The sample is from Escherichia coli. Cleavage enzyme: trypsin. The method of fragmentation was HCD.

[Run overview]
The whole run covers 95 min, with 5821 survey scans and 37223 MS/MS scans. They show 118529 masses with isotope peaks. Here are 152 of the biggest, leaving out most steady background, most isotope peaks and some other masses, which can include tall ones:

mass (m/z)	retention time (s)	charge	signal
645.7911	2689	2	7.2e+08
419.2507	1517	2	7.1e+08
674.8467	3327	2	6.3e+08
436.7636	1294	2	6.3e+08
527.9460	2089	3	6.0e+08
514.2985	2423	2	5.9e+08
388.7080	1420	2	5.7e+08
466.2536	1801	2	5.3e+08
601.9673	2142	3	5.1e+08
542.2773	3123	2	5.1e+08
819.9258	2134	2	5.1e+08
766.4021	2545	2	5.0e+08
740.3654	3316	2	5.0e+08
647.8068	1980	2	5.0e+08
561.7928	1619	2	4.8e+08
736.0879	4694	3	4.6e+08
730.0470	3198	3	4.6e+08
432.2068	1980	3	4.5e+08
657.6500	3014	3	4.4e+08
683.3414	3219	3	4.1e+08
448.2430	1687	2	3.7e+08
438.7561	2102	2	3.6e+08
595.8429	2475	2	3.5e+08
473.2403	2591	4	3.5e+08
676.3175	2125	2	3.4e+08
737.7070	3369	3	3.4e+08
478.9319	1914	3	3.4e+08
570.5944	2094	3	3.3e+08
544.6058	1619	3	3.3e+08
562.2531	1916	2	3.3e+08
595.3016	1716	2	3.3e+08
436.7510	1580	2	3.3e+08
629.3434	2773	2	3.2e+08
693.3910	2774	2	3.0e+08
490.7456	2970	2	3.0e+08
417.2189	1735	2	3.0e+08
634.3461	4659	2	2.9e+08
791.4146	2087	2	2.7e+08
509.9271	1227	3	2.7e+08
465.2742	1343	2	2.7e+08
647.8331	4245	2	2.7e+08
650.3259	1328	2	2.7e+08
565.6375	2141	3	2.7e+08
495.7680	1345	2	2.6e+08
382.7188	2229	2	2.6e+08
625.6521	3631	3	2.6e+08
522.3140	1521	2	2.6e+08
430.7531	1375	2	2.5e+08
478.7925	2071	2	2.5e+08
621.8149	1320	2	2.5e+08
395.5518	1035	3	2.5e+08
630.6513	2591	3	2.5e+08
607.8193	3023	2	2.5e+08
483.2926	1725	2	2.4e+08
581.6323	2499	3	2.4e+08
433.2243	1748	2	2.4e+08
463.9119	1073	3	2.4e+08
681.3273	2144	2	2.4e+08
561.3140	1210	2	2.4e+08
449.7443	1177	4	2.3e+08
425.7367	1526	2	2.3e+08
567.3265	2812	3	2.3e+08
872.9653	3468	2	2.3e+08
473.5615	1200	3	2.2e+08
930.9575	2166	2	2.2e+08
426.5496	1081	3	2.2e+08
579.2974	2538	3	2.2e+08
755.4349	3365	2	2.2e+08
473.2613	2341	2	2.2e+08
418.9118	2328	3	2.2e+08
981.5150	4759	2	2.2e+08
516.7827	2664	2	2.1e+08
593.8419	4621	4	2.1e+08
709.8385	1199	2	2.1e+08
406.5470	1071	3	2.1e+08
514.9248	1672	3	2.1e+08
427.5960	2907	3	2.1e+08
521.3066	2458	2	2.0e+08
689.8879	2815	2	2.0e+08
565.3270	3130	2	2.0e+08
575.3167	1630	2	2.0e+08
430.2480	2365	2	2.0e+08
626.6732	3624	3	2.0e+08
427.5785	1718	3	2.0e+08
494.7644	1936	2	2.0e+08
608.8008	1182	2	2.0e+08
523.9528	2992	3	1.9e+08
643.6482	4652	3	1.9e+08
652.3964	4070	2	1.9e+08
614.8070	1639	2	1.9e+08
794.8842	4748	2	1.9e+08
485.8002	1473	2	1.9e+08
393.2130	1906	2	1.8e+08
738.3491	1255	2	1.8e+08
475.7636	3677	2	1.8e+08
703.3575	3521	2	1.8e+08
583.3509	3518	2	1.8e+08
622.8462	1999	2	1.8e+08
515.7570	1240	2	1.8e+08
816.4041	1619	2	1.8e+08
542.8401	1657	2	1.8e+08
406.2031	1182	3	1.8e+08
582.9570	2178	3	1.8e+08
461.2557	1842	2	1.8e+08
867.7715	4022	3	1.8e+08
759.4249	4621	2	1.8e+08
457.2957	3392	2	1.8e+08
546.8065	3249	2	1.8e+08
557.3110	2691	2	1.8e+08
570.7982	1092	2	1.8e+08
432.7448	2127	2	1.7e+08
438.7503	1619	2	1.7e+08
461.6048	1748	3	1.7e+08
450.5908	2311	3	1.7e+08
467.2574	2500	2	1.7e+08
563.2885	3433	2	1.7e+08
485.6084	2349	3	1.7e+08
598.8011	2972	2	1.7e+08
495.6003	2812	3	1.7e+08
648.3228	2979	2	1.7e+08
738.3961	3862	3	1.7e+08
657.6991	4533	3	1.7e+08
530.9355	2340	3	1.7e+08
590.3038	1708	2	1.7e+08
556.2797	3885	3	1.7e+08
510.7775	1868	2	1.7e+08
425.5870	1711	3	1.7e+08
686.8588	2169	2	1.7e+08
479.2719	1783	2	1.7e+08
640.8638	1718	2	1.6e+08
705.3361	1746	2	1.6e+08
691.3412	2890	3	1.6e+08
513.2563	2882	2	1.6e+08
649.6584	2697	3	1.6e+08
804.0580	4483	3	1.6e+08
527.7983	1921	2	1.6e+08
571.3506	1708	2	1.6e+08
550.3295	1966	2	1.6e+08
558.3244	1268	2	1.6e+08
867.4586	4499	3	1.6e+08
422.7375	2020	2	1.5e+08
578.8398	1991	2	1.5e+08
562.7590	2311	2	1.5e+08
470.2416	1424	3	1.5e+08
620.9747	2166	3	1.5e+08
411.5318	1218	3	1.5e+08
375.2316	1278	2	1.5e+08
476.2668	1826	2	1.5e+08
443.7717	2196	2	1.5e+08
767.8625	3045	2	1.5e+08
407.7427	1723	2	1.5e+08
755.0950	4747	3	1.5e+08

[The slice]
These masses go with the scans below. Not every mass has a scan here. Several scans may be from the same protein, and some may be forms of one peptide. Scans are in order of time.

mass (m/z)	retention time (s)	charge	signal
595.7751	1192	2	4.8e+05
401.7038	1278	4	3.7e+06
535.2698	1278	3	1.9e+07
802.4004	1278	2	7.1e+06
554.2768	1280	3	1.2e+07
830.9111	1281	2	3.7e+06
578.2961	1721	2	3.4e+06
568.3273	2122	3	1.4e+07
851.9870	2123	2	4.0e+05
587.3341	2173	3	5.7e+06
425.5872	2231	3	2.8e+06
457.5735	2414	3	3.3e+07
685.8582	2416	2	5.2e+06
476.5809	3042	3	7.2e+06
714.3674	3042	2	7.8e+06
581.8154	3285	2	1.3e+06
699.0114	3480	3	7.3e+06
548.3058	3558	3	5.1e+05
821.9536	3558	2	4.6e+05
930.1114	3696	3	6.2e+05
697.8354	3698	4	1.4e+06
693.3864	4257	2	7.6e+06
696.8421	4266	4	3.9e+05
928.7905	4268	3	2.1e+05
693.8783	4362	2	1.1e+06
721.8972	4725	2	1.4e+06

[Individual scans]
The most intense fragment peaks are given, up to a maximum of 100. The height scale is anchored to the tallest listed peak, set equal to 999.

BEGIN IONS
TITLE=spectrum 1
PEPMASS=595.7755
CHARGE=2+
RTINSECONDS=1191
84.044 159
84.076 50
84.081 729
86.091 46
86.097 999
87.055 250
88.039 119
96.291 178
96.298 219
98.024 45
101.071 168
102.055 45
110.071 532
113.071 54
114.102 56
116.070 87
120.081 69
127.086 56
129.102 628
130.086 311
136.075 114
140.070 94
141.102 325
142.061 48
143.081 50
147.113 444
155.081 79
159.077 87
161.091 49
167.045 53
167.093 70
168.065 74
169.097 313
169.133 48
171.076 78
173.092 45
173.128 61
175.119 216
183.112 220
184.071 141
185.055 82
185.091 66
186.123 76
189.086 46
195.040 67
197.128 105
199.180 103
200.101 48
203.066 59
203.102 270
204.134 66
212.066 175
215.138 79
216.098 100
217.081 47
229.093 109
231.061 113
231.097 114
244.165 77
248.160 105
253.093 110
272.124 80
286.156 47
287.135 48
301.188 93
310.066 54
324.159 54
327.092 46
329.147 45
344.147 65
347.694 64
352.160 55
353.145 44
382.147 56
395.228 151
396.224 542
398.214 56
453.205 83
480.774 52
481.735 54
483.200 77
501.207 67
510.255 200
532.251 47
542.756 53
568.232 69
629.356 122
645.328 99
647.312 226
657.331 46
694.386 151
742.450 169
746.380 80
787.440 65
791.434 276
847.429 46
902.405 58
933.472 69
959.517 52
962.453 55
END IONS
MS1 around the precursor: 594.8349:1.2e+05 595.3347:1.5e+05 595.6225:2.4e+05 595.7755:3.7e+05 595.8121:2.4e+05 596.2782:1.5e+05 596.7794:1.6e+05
Proposed sequence: NNDTVHDFTK 0.99
Fragment matches:
- 147.113: y1
- 248.160: y2
- 395.228: y3
- 510.255: y4
- 647.312: y5
- 324.159: y5(2+)
- 746.380: y6
- 847.429: y7
- 962.453: y8
- 481.735: y8(2+)
- 229.093: b2
- 129.102: y1-18
- 130.086: y1-17
- 212.066: b2-17
- 327.092: b3-17
- 87.055: a1
- 352.160: int(VHD)
- 453.205: int(DTVH)
- 501.207: int(HDFT)
- 84.081: immonium K-17
- 88.039: immonium D
- 110.071: immonium H
- 120.081: immonium F

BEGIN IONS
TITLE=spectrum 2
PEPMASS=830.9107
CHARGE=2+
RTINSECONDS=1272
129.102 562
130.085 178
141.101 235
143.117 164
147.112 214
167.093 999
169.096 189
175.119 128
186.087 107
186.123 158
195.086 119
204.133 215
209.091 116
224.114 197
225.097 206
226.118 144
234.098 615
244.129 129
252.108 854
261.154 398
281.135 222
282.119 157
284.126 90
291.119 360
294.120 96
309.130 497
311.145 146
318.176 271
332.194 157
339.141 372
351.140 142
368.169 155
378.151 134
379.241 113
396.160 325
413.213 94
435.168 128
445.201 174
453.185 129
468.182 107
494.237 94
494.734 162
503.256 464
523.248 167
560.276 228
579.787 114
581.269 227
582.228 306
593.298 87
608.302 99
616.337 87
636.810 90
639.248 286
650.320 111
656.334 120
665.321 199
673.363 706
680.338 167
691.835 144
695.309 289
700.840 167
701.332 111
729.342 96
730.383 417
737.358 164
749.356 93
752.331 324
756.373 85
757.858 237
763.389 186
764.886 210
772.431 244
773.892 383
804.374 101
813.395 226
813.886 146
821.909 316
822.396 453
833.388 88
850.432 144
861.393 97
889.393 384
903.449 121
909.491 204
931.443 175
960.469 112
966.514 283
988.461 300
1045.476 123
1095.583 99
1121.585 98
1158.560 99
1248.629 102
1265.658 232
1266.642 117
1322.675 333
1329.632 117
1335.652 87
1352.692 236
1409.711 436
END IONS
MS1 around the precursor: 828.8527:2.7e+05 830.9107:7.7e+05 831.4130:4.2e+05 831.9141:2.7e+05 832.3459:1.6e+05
Proposed sequence: GGHSGGEIH(+57.02)VGLGNANK 0.55; GGHSGGE(+57.02)IHVGLGNANK 0.10
Fragment matches under the best match:
- 147.112: y1
- 261.154: y2
- 332.194: y3
- 503.256: y5
- 616.337: y6
- 673.363: y7
- 772.431: y8
- 966.514: y9
- 1265.658: y12
- 1322.675: y13
- 1409.711: y14
- 773.892: y15(2+)
- 252.108: b3
- 339.141: b4
- 396.160: b5
- 453.185: b6
- 582.228: b7
- 695.309: b8
- 889.393: b9
- 445.201: b9(2+)
- 988.461: b10
- 494.734: b10(2+)
- 1045.476: b11
- 523.248: b11(2+)
- 1158.560: b12
- 579.787: b12(2+)
- 608.302: b13(2+)
- 1329.632: b14
- 665.321: b14(2+)
- 700.840: b15(2+)
- 757.858: b16(2+)
- 129.102: y1-18
- 130.085: y1-17
- 244.129: y2-17
- 656.334: y7-17
- 1248.629: y12-17
- 764.886: y15-18(2+)
- 234.098: b3-18
- 378.151: b5-18
- 435.168: b6-18
- 691.835: b15-18(2+)
- 749.356: b16-17(2+)
- 224.114: a3
- 311.145: a4
- 368.169: a5
- 861.393: a9
- 960.469: a10
- 821.909: precursor-18(2+)
- 822.396: precursor-17(2+)
- 167.093: int(GH-28)
- 186.087: int(NA)
- 195.086: int(GH)
- 225.097: int(HS)
- 282.119: int(GHS)
- 494.237: int(GEIH(+57.02))

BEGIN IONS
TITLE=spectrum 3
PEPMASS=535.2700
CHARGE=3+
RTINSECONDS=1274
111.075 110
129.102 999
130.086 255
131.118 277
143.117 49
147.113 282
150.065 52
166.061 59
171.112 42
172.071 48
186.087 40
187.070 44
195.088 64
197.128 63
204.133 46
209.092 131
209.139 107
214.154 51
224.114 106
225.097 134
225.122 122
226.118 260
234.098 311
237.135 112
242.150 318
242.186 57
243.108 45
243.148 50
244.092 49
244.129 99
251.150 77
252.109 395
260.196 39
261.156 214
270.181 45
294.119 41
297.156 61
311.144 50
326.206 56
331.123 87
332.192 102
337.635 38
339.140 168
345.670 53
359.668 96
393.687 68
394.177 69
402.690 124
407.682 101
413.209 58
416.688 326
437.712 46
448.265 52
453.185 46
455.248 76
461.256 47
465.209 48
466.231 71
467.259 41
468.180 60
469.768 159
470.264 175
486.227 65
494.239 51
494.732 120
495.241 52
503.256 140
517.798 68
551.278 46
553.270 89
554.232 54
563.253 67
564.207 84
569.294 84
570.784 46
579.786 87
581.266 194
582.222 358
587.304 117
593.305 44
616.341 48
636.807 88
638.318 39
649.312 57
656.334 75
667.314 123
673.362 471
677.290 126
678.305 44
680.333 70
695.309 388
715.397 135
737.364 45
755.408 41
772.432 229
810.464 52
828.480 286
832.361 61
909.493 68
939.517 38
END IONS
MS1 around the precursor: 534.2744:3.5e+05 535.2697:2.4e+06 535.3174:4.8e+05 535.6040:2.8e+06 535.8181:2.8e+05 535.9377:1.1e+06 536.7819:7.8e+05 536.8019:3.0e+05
Proposed sequence: GGHSGGEIHVGLGNANK 0.99
Fragment matches:
- 147.113: y1
- 261.156: y2
- 332.192: y3
- 503.256: y5
- 616.341: y6
- 673.362: y7
- 772.432: y8
- 909.493: y9
- 455.248: y9(2+)
- 252.109: b3
- 339.140: b4
- 453.185: b6
- 582.222: b7
- 695.309: b8
- 832.361: b9
- 416.688: b9(2+)
- 494.732: b11(2+)
- 551.278: b12(2+)
- 579.786: b13(2+)
- 636.807: b14(2+)
- 129.102: y1-18
- 130.086: y1-17
- 244.129: y2-17
- 486.227: y5-17
- 656.334: y7-17
- 755.408: y8-17
- 234.098: b3-18
- 407.682: b9-18(2+)
- 570.784: b13-18(2+)
- 224.114: a3
- 311.144: a4
- 554.232: a7
- 667.314: a8
- 143.117: int(GL-28)
- 171.112: int(GL)
- 172.071: int(GN)
- 186.087: int(NA)
- 187.070: int(GE)
- 195.088: int(GH)
- 209.139: int(HV-28)
- 225.097: int(HS)
- 237.135: int(HV)
- 243.108: int(GNA)
- 244.092: int(GGE)
- 251.150: int(IH)
- 270.181: int(VGL)
- 331.123: int(SGGE)

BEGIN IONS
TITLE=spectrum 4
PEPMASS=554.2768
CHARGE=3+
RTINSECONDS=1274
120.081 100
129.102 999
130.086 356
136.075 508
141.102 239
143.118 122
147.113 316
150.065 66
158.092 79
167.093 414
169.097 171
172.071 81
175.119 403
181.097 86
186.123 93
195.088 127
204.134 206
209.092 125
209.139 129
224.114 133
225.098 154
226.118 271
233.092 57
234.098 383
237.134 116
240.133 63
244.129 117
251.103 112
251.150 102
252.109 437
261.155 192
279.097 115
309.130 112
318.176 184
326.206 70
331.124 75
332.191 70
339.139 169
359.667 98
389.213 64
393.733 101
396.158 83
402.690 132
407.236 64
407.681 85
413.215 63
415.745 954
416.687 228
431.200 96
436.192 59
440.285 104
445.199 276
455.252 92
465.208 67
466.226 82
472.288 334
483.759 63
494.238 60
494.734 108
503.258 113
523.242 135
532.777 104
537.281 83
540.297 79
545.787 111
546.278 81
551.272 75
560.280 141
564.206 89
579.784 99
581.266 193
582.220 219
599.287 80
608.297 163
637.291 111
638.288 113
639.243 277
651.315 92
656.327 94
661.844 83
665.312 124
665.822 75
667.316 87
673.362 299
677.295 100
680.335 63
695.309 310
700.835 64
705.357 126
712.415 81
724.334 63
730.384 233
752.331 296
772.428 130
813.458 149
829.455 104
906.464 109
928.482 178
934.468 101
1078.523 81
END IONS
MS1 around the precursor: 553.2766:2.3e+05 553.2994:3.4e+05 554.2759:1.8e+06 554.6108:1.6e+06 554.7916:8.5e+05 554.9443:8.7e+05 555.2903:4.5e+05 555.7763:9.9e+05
Proposed sequence: unassigned

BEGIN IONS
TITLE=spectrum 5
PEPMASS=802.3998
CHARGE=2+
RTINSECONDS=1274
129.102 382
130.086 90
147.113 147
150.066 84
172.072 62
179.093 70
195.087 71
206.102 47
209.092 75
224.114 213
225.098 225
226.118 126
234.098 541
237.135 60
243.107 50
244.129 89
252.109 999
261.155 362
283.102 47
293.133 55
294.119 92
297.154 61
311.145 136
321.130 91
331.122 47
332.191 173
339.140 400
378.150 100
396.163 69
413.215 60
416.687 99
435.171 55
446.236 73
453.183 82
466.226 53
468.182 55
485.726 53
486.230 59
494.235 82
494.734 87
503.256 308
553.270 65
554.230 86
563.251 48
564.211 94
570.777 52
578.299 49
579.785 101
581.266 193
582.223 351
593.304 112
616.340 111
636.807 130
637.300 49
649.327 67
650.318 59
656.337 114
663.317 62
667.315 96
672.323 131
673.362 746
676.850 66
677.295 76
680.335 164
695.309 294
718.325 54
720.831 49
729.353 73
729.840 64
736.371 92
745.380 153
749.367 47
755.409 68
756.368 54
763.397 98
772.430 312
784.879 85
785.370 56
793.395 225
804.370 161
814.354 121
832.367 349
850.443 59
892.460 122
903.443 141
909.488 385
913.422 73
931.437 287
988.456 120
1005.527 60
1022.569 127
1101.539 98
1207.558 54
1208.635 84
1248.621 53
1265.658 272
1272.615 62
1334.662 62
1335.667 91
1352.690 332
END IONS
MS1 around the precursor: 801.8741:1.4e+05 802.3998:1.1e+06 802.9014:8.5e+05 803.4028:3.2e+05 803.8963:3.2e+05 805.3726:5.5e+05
Same neutral mass as scan 3, at another charge and at about the same time. Recurring here: scan 3's y1, y2, y3, y5, y6, y7, y8 and y9.
Proposed sequence: GGHSGGEIHVGLGNANK 0.99
Fragment matches:
- 147.113: y1
- 261.155: y2
- 332.191: y3
- 446.236: y4
- 503.256: y5
- 616.340: y6
- 673.362: y7
- 772.430: y8
- 909.488: y9
- 1022.569: y10
- 1208.635: y12
- 1265.658: y13
- 1352.690: y14
- 676.850: y14(2+)
- 745.380: y15(2+)
- 252.109: b3
- 339.140: b4
- 396.163: b5
- 453.183: b6
- 582.223: b7
- 695.309: b8
- 832.367: b9
- 416.687: b9(2+)
- 931.437: b10
- 466.226: b10(2+)
- 988.456: b11
- 494.734: b11(2+)
- 1101.539: b12
- 579.785: b13(2+)
- 1272.615: b14
- 636.807: b14(2+)
- 672.323: b15(2+)
- 729.353: b16(2+)
- 129.102: y1-18
- 130.086: y1-17
- 244.129: y2-17
- 486.230: y5-17
- 656.337: y7-17
- 755.409: y8-17
- 892.460: y9-17
- 1248.621: y13-17
- 1335.667: y14-17
- 736.371: y15-18(2+)
- 234.098: b3-18
- 321.130: b4-18
- 378.150: b5-18
- 435.171: b6-18
- 564.211: b7-18
- 677.295: b8-18
- 814.354: b9-18
- 913.422: b10-18
- 485.726: b11-18(2+)
- 570.777: b13-18(2+)
- 663.317: b15-18(2+)
- 720.831: b16-17(2+)
- 224.114: a3
- 311.145: a4
- 554.230: a7
- 667.315: a8
- 804.370: a9
- 903.443: a10
- 793.395: precursor-18(2+)
- 172.072: int(GN)
- 195.087: int(GH)
- 225.098: int(HS)
- 237.135: int(HV)
- 243.107: int(GNA)
- 331.122: int(SGGE)

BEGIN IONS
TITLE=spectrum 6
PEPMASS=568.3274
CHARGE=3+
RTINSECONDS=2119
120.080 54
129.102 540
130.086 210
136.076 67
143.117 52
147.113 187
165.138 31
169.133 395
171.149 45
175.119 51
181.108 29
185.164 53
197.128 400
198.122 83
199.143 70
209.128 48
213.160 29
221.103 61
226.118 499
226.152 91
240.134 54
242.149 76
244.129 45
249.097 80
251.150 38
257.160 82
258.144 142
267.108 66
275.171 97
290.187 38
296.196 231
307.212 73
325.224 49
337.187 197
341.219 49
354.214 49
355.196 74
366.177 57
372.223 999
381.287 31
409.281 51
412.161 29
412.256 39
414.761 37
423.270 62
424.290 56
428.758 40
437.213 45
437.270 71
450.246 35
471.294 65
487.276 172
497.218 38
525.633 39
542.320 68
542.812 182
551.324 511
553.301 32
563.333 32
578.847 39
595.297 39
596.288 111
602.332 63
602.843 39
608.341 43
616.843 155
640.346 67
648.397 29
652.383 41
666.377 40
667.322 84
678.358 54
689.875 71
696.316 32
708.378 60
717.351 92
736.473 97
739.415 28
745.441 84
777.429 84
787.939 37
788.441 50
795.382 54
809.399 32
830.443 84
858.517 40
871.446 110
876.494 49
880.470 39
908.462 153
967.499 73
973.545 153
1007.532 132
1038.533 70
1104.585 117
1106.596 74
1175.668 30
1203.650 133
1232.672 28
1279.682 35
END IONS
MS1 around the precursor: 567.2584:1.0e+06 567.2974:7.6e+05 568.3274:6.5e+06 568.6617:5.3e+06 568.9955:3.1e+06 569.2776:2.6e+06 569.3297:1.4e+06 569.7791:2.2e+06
Proposed sequence: KPVVLQAHLDMVPQK 0.99
Fragment matches:
- 147.113: y1
- 275.171: y2
- 372.223: y3
- 471.294: y4
- 602.332: y5
- 717.351: y6
- 830.443: y7
- 967.499: y8
- 1038.533: y9
- 1279.682: y11
- 640.346: y11(2+)
- 689.875: y12(2+)
- 739.415: y13(2+)
- 787.939: y14(2+)
- 226.152: b2
- 325.224: b3
- 424.290: b4
- 736.473: b7
- 437.270: b8(2+)
- 551.324: b10(2+)
- 1232.672: b11
- 616.843: b11(2+)
- 666.377: b12(2+)
- 129.102: y1-18
- 130.086: y1-17
- 257.160: y2-18
- 258.144: y2-17
- 354.214: y3-18
- 355.196: y3-17
- 209.128: b2-17
- 307.212: b3-18
- 648.397: b6-17
- 428.758: b8-17(2+)
- 542.320: b10-18(2+)
- 542.812: b10-17(2+)
- 296.196: int(PVV)
- 341.219: int(VLQ)
- 366.177: int(HLD)
- 409.281: int(PVVL)
- 412.256: int(VLQA)
- 437.213: int(AHLD)
- 450.246: int(LQAH)
- 497.218: int(HLDM)
- 788.441: y14(2+) M+1

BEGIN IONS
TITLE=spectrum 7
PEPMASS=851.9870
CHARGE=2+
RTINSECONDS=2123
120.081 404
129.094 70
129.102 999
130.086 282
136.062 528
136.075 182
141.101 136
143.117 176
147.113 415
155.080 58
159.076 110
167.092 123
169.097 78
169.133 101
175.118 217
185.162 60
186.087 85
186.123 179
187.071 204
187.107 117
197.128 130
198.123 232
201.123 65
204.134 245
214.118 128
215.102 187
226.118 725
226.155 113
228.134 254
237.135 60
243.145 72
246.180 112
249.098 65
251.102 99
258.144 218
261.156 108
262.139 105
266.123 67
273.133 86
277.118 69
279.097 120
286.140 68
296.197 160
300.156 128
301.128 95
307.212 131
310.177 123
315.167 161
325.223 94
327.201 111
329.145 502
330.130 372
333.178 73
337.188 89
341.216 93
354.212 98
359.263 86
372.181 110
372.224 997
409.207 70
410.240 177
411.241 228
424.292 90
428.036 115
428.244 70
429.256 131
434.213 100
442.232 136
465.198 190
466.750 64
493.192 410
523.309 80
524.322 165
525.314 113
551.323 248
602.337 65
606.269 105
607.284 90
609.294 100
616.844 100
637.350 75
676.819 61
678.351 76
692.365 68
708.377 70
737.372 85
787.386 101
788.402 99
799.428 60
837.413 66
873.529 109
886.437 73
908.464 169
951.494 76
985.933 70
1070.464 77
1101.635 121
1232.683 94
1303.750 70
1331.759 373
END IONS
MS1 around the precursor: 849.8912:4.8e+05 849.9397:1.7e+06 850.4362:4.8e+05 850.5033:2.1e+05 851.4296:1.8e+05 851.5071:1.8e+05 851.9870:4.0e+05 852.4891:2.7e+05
Same neutral mass as scan 6, in a different charge state and at about the same time. Shared peaks include that scan's b3, b4, b10(2+), b11, b11(2+), y1, y3 and y5.
Proposed sequence: KPVVLQAHLDMVPQK 0.99
Fragment matches:
- 147.113: y1
- 372.224: y3
- 602.337: y5
- 226.155: b2
- 325.223: b3
- 424.292: b4
- 873.529: b8
- 1101.635: b10
- 551.323: b10(2+)
- 1232.683: b11
- 616.844: b11(2+)
- 1331.759: b12
- 129.102: y1-18
- 130.086: y1-17
- 258.144: y2-17
- 354.212: y3-18
- 307.212: b3-18
- 1303.750: a12
- 296.197: int(PVV)
- 341.216: int(VLQ)

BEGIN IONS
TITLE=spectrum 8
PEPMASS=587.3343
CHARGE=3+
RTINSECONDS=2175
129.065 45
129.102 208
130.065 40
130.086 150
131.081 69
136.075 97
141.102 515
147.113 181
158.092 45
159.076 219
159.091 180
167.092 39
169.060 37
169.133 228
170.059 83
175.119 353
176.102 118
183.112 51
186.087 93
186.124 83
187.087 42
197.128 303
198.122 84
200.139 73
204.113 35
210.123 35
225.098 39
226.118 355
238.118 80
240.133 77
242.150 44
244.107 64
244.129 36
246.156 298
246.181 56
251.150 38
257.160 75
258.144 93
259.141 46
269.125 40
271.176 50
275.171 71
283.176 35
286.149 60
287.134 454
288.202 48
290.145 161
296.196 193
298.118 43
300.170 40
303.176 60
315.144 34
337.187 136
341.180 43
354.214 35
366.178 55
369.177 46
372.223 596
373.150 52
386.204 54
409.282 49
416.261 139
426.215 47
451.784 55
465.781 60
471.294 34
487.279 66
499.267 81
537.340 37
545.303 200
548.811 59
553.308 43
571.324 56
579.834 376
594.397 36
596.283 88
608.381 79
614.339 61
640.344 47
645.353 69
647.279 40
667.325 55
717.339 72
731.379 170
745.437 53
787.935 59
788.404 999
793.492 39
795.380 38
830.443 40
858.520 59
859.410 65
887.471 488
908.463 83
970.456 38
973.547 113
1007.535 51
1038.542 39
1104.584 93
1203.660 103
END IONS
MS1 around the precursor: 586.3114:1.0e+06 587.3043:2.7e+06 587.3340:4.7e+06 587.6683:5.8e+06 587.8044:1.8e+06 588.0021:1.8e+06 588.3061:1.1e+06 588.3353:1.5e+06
Proposed sequence: K(+57.02)PVVLQAHLDMVPQK 0.45; (+57.02)-KPVVLQAHLDMVPQK 0.40
Fragment matches under the best match:
- 147.113: y1
- 275.171: y2
- 372.223: y3
- 471.294: y4
- 830.443: y7
- 1038.542: y9
- 640.344: y11(2+)
- 787.935: y14(2+)
- 283.176: b2
- 594.397: b5
- 793.492: b7
- 465.781: b8(2+)
- 579.834: b10(2+)
- 645.353: b11(2+)
- 129.102: y1-18
- 130.086: y1-17
- 257.160: y2-18
- 258.144: y2-17
- 354.214: y3-18
- 183.112: b3-17(2+)
- 571.324: b10-17(2+)

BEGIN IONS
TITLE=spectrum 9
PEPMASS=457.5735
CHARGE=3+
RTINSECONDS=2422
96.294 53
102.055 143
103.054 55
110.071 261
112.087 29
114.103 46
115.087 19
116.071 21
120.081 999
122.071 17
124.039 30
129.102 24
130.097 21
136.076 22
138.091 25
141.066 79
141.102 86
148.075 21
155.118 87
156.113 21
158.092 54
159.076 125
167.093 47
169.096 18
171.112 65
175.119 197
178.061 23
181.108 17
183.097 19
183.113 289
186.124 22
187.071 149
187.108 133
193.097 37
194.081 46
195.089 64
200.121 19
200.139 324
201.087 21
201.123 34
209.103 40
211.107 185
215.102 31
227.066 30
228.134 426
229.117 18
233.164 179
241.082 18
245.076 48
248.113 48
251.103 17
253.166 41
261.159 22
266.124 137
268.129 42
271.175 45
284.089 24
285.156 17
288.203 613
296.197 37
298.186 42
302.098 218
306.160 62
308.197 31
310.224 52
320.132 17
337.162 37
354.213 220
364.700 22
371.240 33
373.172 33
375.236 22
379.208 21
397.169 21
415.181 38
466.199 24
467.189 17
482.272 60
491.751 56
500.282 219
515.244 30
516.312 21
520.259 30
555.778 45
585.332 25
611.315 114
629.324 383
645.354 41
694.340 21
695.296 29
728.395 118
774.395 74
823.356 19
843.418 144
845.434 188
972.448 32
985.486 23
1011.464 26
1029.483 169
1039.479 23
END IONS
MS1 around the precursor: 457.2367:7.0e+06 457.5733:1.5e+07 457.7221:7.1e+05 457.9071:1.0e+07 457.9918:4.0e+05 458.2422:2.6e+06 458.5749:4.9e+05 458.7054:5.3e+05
Proposed sequence: FLAGHAEELDLR 0.99
Fragment matches:
- 175.119: y1
- 288.203: y2
- 516.312: y4
- 645.354: y5
- 774.395: y6
- 845.434: y7
- 491.751: y8(2+)
- 520.259: y9(2+)
- 555.778: y10(2+)
- 261.159: b2
- 158.092: y1-17
- 271.175: y2-17
- 233.164: a2
- 266.124: int(AGH)
- 337.162: int(AGHA)
- 379.208: int(LAGH)
- 467.189: int(HAEE)
- 102.055: immonium E
- 110.071: immonium H
- 112.087: immonium R-17
- 120.081: immonium F

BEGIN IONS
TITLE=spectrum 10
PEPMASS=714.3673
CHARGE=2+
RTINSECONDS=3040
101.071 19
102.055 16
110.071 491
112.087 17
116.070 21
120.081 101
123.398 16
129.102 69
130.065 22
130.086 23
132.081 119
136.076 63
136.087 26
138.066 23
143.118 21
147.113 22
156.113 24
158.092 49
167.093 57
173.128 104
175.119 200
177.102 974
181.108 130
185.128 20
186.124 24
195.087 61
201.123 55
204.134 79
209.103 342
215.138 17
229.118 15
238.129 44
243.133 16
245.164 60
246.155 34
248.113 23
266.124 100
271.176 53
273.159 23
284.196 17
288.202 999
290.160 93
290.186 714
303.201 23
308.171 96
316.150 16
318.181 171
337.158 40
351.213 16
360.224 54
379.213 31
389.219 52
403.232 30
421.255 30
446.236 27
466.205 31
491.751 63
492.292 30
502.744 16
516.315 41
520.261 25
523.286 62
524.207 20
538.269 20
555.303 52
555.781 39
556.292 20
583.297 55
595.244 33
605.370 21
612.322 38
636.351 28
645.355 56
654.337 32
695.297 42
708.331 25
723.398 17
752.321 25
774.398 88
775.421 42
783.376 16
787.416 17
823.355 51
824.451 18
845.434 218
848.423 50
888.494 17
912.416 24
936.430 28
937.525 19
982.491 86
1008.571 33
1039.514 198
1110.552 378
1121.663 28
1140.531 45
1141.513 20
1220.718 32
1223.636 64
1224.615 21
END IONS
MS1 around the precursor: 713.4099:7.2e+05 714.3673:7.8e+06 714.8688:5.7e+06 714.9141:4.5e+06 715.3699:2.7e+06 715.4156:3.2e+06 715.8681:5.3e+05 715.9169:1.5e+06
Against scan 9, this peptide measures about 57.02 Da heavier. The peaks in common include scan 9's y2, y4, y5, y6, y7, y8(2+), y9(2+) and y10(2+). Moved by the same mass: scan 9's b2 to 318.181.
Proposed sequence: (+57.02)-FLAGHAEELDLR 0.85
Fragment matches:
- 175.119: y1
- 288.202: y2
- 403.232: y3
- 516.315: y4
- 645.355: y5
- 774.398: y6
- 845.434: y7
- 982.491: y8
- 491.751: y8(2+)
- 1039.514: y9
- 520.261: y9(2+)
- 1110.552: y10
- 555.781: y10(2+)
- 1223.636: y11
- 612.322: y11(2+)
- 318.181: b2
- 389.219: b3
- 446.236: b4
- 583.297: b5
- 654.337: b6
- 783.376: b7
- 912.416: b8
- 1140.531: b10
- 158.092: y1-17
- 271.176: y2-17
- 177.102: a1
- 290.186: a2
- 555.303: a5
- 167.093: int(GH-28)
- 181.108: int(HA-28)
- 185.128: int(LA)
- 195.087: int(GH)
- 201.123: int(LD-28)
- 209.103: int(HA)
- 215.138: int(EL-28)
- 229.118: int(LD)
- 243.133: int(EL)
- 266.124: int(AGH)
- 102.055: immonium E
- 110.071: immonium H
- 112.087: immonium R-17
- 120.081: immonium F

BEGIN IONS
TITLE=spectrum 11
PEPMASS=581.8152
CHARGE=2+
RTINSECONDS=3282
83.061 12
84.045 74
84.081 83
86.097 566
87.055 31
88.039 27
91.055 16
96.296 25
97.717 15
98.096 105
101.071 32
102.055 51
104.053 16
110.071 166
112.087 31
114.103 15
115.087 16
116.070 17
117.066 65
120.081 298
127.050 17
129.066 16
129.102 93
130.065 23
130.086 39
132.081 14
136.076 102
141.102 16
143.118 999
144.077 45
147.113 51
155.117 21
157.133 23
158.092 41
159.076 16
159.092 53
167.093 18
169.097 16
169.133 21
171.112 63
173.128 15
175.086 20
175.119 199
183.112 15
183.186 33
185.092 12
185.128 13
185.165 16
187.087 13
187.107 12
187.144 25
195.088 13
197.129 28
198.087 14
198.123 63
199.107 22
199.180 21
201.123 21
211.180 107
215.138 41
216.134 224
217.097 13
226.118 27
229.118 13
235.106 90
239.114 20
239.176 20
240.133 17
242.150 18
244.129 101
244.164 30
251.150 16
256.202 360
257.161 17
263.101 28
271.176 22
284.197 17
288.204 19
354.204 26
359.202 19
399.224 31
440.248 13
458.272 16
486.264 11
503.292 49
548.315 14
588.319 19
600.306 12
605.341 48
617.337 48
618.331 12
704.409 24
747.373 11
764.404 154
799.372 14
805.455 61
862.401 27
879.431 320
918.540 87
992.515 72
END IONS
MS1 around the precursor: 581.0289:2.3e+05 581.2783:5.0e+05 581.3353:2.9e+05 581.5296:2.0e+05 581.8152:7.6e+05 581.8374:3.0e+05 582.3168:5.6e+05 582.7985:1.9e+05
Proposed sequence: (+57.02)-LIDFNGGTLR 0.90
Fragment matches:
- 175.119: y1
- 288.204: y2
- 503.292: y5
- 617.337: y6
- 764.404: y7
- 879.431: y8
- 992.515: y9
- 171.112: b1
- 284.197: b2
- 399.224: b3
- 158.092: y1-17
- 271.176: y2-17
- 486.264: y5-17
- 600.306: y6-17
- 747.373: y7-17
- 862.401: y8-17
- 143.118: a1
- 256.202: a2
- 159.076: int(GT)
- 187.144: int(TL-28)
- 197.129: int(TL-18)
- 201.123: int(ID-28)
- 215.138: int(TL)
- 229.118: int(ID)
- 235.106: int(DF-28)
- 263.101: int(DF)
- 86.097: immonium L/I
- 87.055: immonium N
- 88.039: immonium D
- 112.087: immonium R-17
- 120.081: immonium F

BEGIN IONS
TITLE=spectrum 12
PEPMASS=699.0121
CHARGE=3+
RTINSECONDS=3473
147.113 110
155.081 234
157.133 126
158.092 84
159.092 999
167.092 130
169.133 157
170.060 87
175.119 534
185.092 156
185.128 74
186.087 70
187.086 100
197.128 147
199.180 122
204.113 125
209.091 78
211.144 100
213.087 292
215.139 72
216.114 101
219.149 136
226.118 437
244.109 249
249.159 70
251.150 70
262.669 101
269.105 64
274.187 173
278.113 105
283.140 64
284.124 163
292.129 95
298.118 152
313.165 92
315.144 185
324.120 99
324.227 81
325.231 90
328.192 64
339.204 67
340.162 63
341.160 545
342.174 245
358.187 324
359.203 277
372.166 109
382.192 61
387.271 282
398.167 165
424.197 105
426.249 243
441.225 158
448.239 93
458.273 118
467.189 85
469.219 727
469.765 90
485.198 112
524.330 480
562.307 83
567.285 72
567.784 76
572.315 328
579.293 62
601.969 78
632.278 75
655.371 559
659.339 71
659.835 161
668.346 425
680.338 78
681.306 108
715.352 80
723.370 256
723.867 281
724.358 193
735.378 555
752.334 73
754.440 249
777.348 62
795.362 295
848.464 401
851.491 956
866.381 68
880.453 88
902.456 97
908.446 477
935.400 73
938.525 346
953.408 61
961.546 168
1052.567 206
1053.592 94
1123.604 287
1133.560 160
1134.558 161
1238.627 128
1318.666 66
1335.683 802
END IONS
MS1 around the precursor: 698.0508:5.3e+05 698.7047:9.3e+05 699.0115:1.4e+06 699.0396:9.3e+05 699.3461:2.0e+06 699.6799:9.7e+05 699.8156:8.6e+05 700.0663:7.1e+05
Proposed sequence: GAYPGWQPDANSPVMHLVR 0.99
Fragment matches:
- 175.119: y1
- 274.187: y2
- 387.271: y3
- 524.330: y4
- 262.669: y4(2+)
- 655.371: y5
- 328.192: y5(2+)
- 754.440: y6
- 851.491: y7
- 426.249: y7(2+)
- 938.525: y8
- 469.765: y8(2+)
- 1052.567: y9
- 1123.604: y10
- 562.307: y10(2+)
- 1238.627: y11
- 1335.683: y12
- 668.346: y12(2+)
- 902.456: y16(2+)
- 601.969: y16(3+)
- 292.129: b3
- 632.278: b6
- 158.092: y1-17
- 1318.666: y12-17
- 659.339: y12-18(2+)
- 659.835: y12-17(2+)
- 723.370: y13-18(2+)
- 723.867: y13-17(2+)
- 155.081: int(PG)
- 169.133: int(PV-28)
- 185.092: int(SP)
- 186.087: int(AN)
- 197.128: int(PV)
- 213.087: int(PD)
- 216.114: int(GW-28)
- 226.118: int(QP)
- 244.109: int(GW)
- 251.150: int(HL)
- 269.105: int(MH)
- 284.124: int(PDA)
- 315.144: int(WQ)
- 341.160: int(PGW)
- 372.166: int(GWQ)
- 382.192: int(MHL)
- 398.167: int(PDAN)
- 469.219: int(PGWQ)
- 485.198: int(PDANS)
- 159.092: immonium W

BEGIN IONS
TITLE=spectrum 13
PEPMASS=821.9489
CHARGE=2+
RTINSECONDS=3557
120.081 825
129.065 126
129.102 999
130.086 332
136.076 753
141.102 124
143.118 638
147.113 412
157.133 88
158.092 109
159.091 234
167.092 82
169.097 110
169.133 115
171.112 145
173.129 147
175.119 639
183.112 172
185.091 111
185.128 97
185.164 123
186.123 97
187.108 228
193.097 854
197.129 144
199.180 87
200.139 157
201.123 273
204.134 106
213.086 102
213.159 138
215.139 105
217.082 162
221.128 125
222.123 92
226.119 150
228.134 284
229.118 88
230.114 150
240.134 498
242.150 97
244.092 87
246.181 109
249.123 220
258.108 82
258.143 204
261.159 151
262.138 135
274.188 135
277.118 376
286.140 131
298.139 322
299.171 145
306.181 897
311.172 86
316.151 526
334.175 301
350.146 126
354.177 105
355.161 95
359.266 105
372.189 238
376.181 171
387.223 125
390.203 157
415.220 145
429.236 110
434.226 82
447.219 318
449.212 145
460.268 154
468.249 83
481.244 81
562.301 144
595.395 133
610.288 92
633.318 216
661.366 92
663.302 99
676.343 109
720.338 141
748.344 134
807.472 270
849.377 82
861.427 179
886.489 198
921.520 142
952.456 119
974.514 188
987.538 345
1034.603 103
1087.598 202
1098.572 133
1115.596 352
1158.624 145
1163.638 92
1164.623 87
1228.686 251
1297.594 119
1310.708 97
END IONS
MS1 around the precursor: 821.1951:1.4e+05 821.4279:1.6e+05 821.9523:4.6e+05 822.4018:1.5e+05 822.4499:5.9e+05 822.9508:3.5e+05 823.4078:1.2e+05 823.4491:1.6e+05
Proposed sequence: EKNLALLLDSVANDK 0.90
Fragment matches:
- 147.113: y1
- 262.138: y2
- 376.181: y3
- 447.219: y4
- 633.318: y6
- 748.344: y7
- 861.427: y8
- 974.514: y9
- 1087.598: y10
- 1158.624: y11
- 258.143: b2
- 372.189: b3
- 129.102: y1-18
- 130.086: y1-17
- 240.134: b2-18
- 354.177: b3-18
- 355.161: b3-17
- 468.249: b4-17
Apparently also in the isolation window: VTDVLQTGQQIWVR [z=2] - y1 175.119, b2 201.123, y2 274.188, b3 316.151, b4 415.220, y3 460.268, y7 886.489, y8 987.538, y9 1115.596

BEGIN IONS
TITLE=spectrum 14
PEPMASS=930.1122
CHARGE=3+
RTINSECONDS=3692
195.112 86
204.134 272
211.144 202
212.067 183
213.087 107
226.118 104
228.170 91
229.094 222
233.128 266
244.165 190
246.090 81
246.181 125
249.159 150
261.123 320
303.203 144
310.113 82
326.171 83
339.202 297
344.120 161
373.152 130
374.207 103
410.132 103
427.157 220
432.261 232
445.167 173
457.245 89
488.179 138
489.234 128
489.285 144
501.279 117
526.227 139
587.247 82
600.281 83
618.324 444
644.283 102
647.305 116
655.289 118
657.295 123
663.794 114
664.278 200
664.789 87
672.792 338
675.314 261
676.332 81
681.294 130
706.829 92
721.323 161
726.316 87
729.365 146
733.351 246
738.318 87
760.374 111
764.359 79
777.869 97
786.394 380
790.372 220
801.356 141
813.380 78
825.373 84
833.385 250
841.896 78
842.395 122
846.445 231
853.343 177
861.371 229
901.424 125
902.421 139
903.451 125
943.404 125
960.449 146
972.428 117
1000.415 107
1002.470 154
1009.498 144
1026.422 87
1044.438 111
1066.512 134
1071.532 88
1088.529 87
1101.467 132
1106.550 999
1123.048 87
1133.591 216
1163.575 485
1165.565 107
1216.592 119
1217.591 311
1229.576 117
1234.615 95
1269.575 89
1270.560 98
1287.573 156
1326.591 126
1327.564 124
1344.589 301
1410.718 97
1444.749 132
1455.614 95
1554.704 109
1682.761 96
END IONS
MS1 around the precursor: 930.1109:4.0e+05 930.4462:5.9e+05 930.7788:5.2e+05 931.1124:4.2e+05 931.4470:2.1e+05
Proposed sequence: NNDTVH(+57.02)DFTKDPIQPYIDGEWVK 0.60; NNDTVHD(+57.02)FTKDPIQPYIDGEWVK 0.05
Fragment matches under the best match:
- 246.181: y2
- 432.261: y3
- 618.324: y5
- 733.351: y6
- 846.445: y7
- 1009.498: y8
- 1106.550: y9
- 1234.615: y10
- 1444.749: y12
- 1123.048: y18(2+)
- 229.094: b2
- 344.120: b3
- 445.167: b4
- 738.318: b6
- 853.343: b7
- 1000.415: b8
- 1101.467: b9
- 1344.589: b11
- 672.792: b11(2+)
- 721.323: b12(2+)
- 1554.704: b13
- 777.869: b13(2+)
- 1682.761: b14
- 841.896: b14(2+)
- 228.170: y2-18
- 1088.529: y9-18
- 1216.592: y10-18
- 1217.591: y10-17
- 1163.575: y19-18(2+)
- 212.067: b2-17
- 427.157: b4-18
- 526.227: b5-18
- 1326.591: b11-18
- 1327.564: b11-17
- 663.794: b11-18(2+)
- 664.278: b11-17(2+)
- 833.385: b14-17(2+)
- 211.144: int(PI)
- 213.087: int(DP)
- 226.118: int(QP)
- 233.128: int(PY-28)
- 261.123: int(PY)
- 310.113: int(H(+57.02)D)
- 326.171: int(DPI)
- 339.202: int(PIQ)
- 373.152: int(GEW)
- 374.207: int(PYI)
- 488.179: int(DGEW)
- 489.234: int(PYID)
- 842.395: b14(2+) M+1

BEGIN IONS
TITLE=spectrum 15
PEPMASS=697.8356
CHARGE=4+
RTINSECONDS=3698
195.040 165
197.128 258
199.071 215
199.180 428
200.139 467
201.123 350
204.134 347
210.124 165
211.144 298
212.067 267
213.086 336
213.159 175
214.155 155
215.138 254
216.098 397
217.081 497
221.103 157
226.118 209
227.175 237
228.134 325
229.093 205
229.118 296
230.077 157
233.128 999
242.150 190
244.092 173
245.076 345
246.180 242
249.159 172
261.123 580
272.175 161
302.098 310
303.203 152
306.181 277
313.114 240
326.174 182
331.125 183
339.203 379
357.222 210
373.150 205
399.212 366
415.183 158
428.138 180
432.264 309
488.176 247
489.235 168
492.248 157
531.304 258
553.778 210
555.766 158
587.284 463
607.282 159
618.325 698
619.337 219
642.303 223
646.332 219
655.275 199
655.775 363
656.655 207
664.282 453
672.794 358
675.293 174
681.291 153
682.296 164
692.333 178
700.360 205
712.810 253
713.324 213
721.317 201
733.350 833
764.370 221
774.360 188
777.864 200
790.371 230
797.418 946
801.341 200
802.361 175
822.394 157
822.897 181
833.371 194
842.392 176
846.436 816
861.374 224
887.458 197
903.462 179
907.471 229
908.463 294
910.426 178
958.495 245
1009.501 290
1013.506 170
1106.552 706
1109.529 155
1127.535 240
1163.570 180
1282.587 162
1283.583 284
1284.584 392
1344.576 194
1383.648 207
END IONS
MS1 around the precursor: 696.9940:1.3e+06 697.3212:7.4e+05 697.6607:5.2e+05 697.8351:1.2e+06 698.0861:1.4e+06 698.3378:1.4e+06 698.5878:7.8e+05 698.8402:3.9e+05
Proposed sequence: NNDTVH(+57.02)DFTKDPIQPYIDGEWVK 0.30; NNDTVHDFTK(+57.02)DPIQPYIDGEWVK 0.20; NNDTVHD(+57.02)FTKDPIQPYIDGEWVK 0.10; NNDTVHDFTKD(+57.02)PIQPYIDGEWVK 0.10
Fragment matches under the best match:
- 246.180: y2
- 432.264: y3
- 618.325: y5
- 733.350: y6
- 846.436: y7
- 1009.501: y8
- 1106.552: y9
- 553.778: y9(2+)
- 229.093: b2
- 1344.576: b11
- 672.794: b11(2+)
- 721.317: b12(2+)
- 777.864: b13(2+)
- 1163.570: y19-18(2+)
- 212.067: b2-17
- 428.138: b4-17
- 664.282: b11-17(2+)
- 712.810: b12-17(2+)
- 833.371: b14-17(2+)
- 302.098: int(DGE)
- 313.114: int(NDT-18)
- 331.125: int(NDT)
- 339.203: int(PIQ)
- 373.150: int(GEW)
- 415.183: int(IDGE)
- 488.176: int(DGEW)
- 489.235: int(PYID)
- 492.248: int(DFTK)

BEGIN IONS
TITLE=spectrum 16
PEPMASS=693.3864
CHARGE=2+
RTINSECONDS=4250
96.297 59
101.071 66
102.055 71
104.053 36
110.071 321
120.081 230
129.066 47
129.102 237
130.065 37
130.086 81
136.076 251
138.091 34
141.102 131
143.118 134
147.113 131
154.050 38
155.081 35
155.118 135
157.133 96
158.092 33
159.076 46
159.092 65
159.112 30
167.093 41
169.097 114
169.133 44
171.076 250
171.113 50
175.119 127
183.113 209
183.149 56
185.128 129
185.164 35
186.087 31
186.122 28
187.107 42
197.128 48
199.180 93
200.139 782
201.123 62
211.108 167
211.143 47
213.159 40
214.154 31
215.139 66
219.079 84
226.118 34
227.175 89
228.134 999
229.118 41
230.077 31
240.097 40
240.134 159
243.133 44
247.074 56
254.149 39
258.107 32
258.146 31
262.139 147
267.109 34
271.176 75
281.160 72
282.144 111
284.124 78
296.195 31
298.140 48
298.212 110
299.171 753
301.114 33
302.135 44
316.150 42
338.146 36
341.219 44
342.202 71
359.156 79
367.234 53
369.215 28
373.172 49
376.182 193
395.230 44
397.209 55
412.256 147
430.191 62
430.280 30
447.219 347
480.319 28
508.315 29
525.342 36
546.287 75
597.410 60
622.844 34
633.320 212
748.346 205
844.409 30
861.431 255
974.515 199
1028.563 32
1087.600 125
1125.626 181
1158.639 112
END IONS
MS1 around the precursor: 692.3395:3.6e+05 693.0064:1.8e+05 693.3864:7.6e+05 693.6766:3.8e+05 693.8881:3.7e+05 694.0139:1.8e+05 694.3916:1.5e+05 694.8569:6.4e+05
Relative to scan 13, this peptide measures about 257.12 Da lighter. Recurring here: scan 13's y3, y4, y6, y7, y8, y9, y10 and y11.
Proposed sequence: NLALLLDSVANDK 0.99
Fragment matches:
- 147.113: y1
- 262.139: y2
- 376.182: y3
- 447.219: y4
- 546.287: y5
- 633.320: y6
- 748.346: y7
- 861.431: y8
- 974.515: y9
- 1087.600: y10
- 1158.639: y11
- 228.134: b2
- 299.171: b3
- 412.256: b4
- 525.342: b5
- 129.102: y1-18
- 130.086: y1-17
- 359.156: y3-17
- 430.191: y4-17
- 844.409: y8-17
- 211.108: b2-17
- 281.160: b3-18
- 282.144: b3-17
- 395.230: b4-17
- 508.315: b5-17
- 200.139: a2
- 271.176: a3
- 143.118: int(VA-28)
- 157.133: int(LA-28)
- 158.092: int(AN-28)
- 159.112: int(SV-28)
- 169.097: int(SV-18)
- 171.113: int(VA)
- 185.128: int(LA)
- 186.087: int(AN)
- 187.107: int(SV)
- 199.180: int(LL-28)
- 201.123: int(LD-28)
- 227.175: int(LL)
- 229.118: int(LD)
- 230.077: int(ND)
- 240.134: int(SVA-18)
- 258.146: int(SVA)
- 284.124: int(DSV-18)
- 298.140: int(LDS-18)
- 298.212: int(LAL)
- 301.114: int(AND)
- 302.135: int(DSV)
- 316.150: int(LDS)
- 342.202: int(LLD)
- 373.172: int(DSVA)

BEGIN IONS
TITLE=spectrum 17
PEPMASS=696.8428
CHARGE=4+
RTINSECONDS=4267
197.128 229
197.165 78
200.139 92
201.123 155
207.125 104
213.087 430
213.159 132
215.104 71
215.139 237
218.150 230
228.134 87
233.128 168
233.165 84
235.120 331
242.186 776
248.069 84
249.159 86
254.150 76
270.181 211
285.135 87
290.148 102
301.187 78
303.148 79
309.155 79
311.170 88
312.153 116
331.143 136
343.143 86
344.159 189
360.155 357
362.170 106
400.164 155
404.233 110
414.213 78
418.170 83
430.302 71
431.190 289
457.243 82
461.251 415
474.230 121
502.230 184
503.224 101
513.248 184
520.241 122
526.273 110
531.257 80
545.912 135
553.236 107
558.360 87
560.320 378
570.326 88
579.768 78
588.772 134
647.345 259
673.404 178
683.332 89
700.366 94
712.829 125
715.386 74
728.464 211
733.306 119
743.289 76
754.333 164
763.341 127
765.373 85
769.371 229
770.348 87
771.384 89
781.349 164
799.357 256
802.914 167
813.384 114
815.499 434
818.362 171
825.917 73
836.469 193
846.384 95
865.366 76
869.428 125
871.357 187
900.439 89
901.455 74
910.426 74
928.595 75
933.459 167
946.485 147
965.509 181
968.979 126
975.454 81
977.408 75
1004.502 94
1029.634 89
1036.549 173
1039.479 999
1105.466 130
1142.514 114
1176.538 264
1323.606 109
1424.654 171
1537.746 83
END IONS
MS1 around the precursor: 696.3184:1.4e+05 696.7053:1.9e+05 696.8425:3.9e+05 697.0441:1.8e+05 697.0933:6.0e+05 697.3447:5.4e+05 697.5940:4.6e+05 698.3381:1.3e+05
Proposed sequence: (+57.02)-IC(+57.02)SIPHPSYHEEQLAEYIVGWAK 0.90
Fragment matches:
- 218.150: y2
- 404.233: y3
- 461.251: y4
- 560.320: y5
- 673.404: y6
- 836.469: y7
- 965.509: y8
- 1036.549: y9
- 331.143: b2
- 418.170: b3
- 531.257: b4
- 765.373: b6
- 754.333: b12(2+)
- 503.224: b12(3+)
- 818.362: b13(2+)
- 545.912: b13(3+)
- 910.426: b15(2+)
- 200.139: y2-18
- 201.123: y2-17
- 400.164: b3-18
- 513.248: b4-18
- 303.148: a2
- 270.181: int(IVG)
- 414.213: int(VGWA)

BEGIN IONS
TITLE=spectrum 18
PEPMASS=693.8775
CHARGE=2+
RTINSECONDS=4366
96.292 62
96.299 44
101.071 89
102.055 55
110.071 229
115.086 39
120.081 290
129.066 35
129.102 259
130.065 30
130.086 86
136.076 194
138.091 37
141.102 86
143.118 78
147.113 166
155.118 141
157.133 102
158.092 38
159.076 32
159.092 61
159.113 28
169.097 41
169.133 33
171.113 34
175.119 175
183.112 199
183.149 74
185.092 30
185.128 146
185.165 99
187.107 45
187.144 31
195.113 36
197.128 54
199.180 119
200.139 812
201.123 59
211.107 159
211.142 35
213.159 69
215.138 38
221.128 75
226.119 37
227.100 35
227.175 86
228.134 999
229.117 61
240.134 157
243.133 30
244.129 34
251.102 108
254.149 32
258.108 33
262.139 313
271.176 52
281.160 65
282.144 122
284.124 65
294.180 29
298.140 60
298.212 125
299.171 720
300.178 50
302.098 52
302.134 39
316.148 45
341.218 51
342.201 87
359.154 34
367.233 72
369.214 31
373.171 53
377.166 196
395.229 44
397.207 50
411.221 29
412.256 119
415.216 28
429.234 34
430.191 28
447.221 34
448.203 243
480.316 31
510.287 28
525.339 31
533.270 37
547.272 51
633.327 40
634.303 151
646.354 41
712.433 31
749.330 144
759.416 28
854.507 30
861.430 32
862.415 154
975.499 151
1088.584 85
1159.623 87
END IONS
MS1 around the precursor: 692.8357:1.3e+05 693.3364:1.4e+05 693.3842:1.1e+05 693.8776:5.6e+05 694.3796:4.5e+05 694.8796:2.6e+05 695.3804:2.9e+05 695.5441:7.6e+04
Compared with scan 16, the neutral mass is about 0.98 Da heavier. Shared peaks include that scan's b2, b3, b4, b5, y1 and y2. Moved by the same mass: scan 16's y3 to 377.166, y4 to 448.203, y5 to 547.272, y6 to 634.303, y7 to 749.330.
Proposed sequence: NLALLLDSVAN(+0.98)DK 0.99
Fragment matches:
- 147.113: y1
- 262.139: y2
- 377.166: y3
- 448.203: y4
- 547.272: y5
- 634.303: y6
- 749.330: y7
- 862.415: y8
- 975.499: y9
- 1088.584: y10
- 1159.623: y11
- 228.134: b2
- 299.171: b3
- 412.256: b4
- 525.339: b5
- 129.102: y1-18
- 130.086: y1-17
- 244.129: y2-18
- 359.154: y3-18
- 430.191: y4-18
- 211.107: b2-17
- 281.160: b3-18
- 282.144: b3-17
- 395.229: b4-17
- 200.139: a2
- 271.176: a3
- 143.118: int(VA-28)
- 157.133: int(LA-28)
- 159.113: int(SV-28)
- 169.097: int(SV-18)
- 171.113: int(VA)
- 185.128: int(LA)
- 187.107: int(SV)
- 199.180: int(LL-28)
- 201.123: int(LD-28)
- 227.175: int(LL)
- 229.117: int(LD)
- 284.124: int(DSV-18)
- 298.140: int(LDS-18)
- 298.212: int(LAL)
- 302.098: int(AN(+0.98)D)
- 302.134: int(DSV)
- 316.148: int(LDS)
- 342.201: int(LLD)
- 373.171: int(DSVA)
- 415.216: int(LDSV)
- 429.234: int(LLDS)

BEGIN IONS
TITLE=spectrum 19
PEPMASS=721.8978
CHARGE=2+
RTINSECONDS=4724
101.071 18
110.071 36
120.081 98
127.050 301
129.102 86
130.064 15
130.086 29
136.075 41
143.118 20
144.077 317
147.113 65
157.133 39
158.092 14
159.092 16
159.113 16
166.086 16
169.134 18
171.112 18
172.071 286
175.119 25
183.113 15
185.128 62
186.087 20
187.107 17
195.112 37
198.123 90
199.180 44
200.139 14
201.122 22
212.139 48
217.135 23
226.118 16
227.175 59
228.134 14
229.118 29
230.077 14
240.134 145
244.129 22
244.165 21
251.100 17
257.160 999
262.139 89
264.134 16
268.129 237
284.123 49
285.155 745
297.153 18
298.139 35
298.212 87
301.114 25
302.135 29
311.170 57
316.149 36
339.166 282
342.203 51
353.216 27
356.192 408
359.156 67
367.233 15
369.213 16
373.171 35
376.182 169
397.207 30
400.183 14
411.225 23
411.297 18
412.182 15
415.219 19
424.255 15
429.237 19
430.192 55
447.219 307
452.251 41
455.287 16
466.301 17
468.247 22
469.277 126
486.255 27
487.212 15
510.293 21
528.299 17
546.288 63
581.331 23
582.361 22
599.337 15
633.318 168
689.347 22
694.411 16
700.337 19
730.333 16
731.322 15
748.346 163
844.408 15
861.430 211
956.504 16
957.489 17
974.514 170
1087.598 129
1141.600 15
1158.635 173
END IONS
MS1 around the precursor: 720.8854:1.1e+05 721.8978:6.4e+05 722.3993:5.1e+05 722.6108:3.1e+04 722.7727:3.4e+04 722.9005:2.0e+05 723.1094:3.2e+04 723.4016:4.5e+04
Relative to scan 16, this peptide measures about 57.02 Da heavier. Shared peaks include scan 16's y4, y5, y6, y7, y8, y9, y10 and y11. Shifted by that mass: scan 16's b2 to 285.155, b3 to 356.192, b4 to 469.277, b5 to 582.361.
Proposed sequence: (+57.02)-NLALLLDSVANDK 0.85
Fragment matches:
- 147.113: y1
- 262.139: y2
- 376.182: y3
- 447.219: y4
- 546.288: y5
- 633.318: y6
- 748.346: y7
- 861.430: y8
- 974.514: y9
- 1087.598: y10
- 1158.635: y11
- 172.071: b1
- 285.155: b2
- 356.192: b3
- 469.277: b4
- 582.361: b5
- 129.102: y1-18
- 130.086: y1-17
- 244.129: y2-18
- 359.156: y3-17
- 430.192: y4-17
- 730.333: y7-18
- 731.322: y7-17
- 844.408: y8-17
- 956.504: y9-18
- 957.489: y9-17
- 1141.600: y11-17
- 268.129: b2-17
- 339.166: b3-17
- 452.251: b4-17
- 144.077: a1
- 257.160: a2
- 143.118: int(VA-28)
- 157.133: int(LA-28)
- 158.092: int(AN-28)
- 159.113: int(SV-28)
- 171.112: int(VA)
- 185.128: int(LA)
- 186.087: int(AN)
- 187.107: int(SV)
- 199.180: int(LL-28)
- 201.122: int(LD-28)
- 227.175: int(LL)
- 229.118: int(LD)
- 230.077: int(ND)
- 284.123: int(DSV-18)
- 298.139: int(LDS-18)
- 298.212: int(LAL)
- 301.114: int(AND)
- 302.135: int(DSV)
- 316.149: int(LDS)
- 342.203: int(LLD)
- 373.171: int(DSVA)
- 400.183: int(VAND)
- 411.297: int(LALL)
- 415.219: int(LDSV)
- 429.237: int(LLDS)
- 455.287: int(LLLD)

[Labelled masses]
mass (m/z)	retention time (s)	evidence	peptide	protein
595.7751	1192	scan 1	NNDTVHDFTK	pepD
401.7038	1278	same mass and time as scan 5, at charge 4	GGHSGGEIHVGLGNANK	pepD
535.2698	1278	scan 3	GGHSGGEIHVGLGNANK	pepD
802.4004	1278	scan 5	GGHSGGEIHVGLGNANK	pepD
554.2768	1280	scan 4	unknown	-
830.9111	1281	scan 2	GGHSGGEIH(+57.02)VGLGNANK (uncertain)	pepD, if the peptide is right
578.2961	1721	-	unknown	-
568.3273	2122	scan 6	KPVVLQAHLDMVPQK	pepD
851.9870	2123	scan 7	KPVVLQAHLDMVPQK	pepD
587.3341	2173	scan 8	K(+57.02)PVVLQAHLDMVPQK (site uncertain)	pepD
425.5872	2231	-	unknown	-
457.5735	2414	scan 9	FLAGHAEELDLR	pepD
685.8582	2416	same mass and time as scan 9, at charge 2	FLAGHAEELDLR	pepD
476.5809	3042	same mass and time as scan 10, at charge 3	(+57.02)-FLAGHAEELDLR	pepD
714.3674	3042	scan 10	(+57.02)-FLAGHAEELDLR	pepD
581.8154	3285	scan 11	(+57.02)-LIDFNGGTLR	pepD
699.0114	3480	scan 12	GAYPGWQPDANSPVMHLVR	pepD
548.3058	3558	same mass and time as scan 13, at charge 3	EKNLALLLDSVANDK	pepD
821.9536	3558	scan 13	EKNLALLLDSVANDK	pepD
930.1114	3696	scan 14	NNDTVH(+57.02)DFTKDPIQPYIDGEWVK (uncertain)	pepD, if the peptide is right
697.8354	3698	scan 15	NNDTVH(+57.02)DFTKDPIQPYIDGEWVK (only a guess)	pepD, if the peptide is right
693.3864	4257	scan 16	NLALLLDSVANDK	pepD
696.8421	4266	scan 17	(+57.02)-IC(+57.02)SIPHPSYHEEQLAEYIVGWAK	pepD
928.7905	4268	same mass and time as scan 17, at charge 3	(+57.02)-IC(+57.02)SIPHPSYHEEQLAEYIVGWAK	pepD
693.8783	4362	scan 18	NLALLLDSVAN(+0.98)DK	pepD
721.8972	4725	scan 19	(+57.02)-NLALLLDSVANDK	pepD

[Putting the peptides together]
- Scans 1, 3, 5, 6, 7, 8, 9, 10, 11, 12, 13, 16, 17, 18 and 19: 9 peptides of Cytosol non-specific dipeptidase (pepD, P15288). These scans cover residues 19-41, 69-93, 213-229, 234-255, 295-309 and 394-412 of its 485 residues. Scans 2, 14 and 15 may belong here too.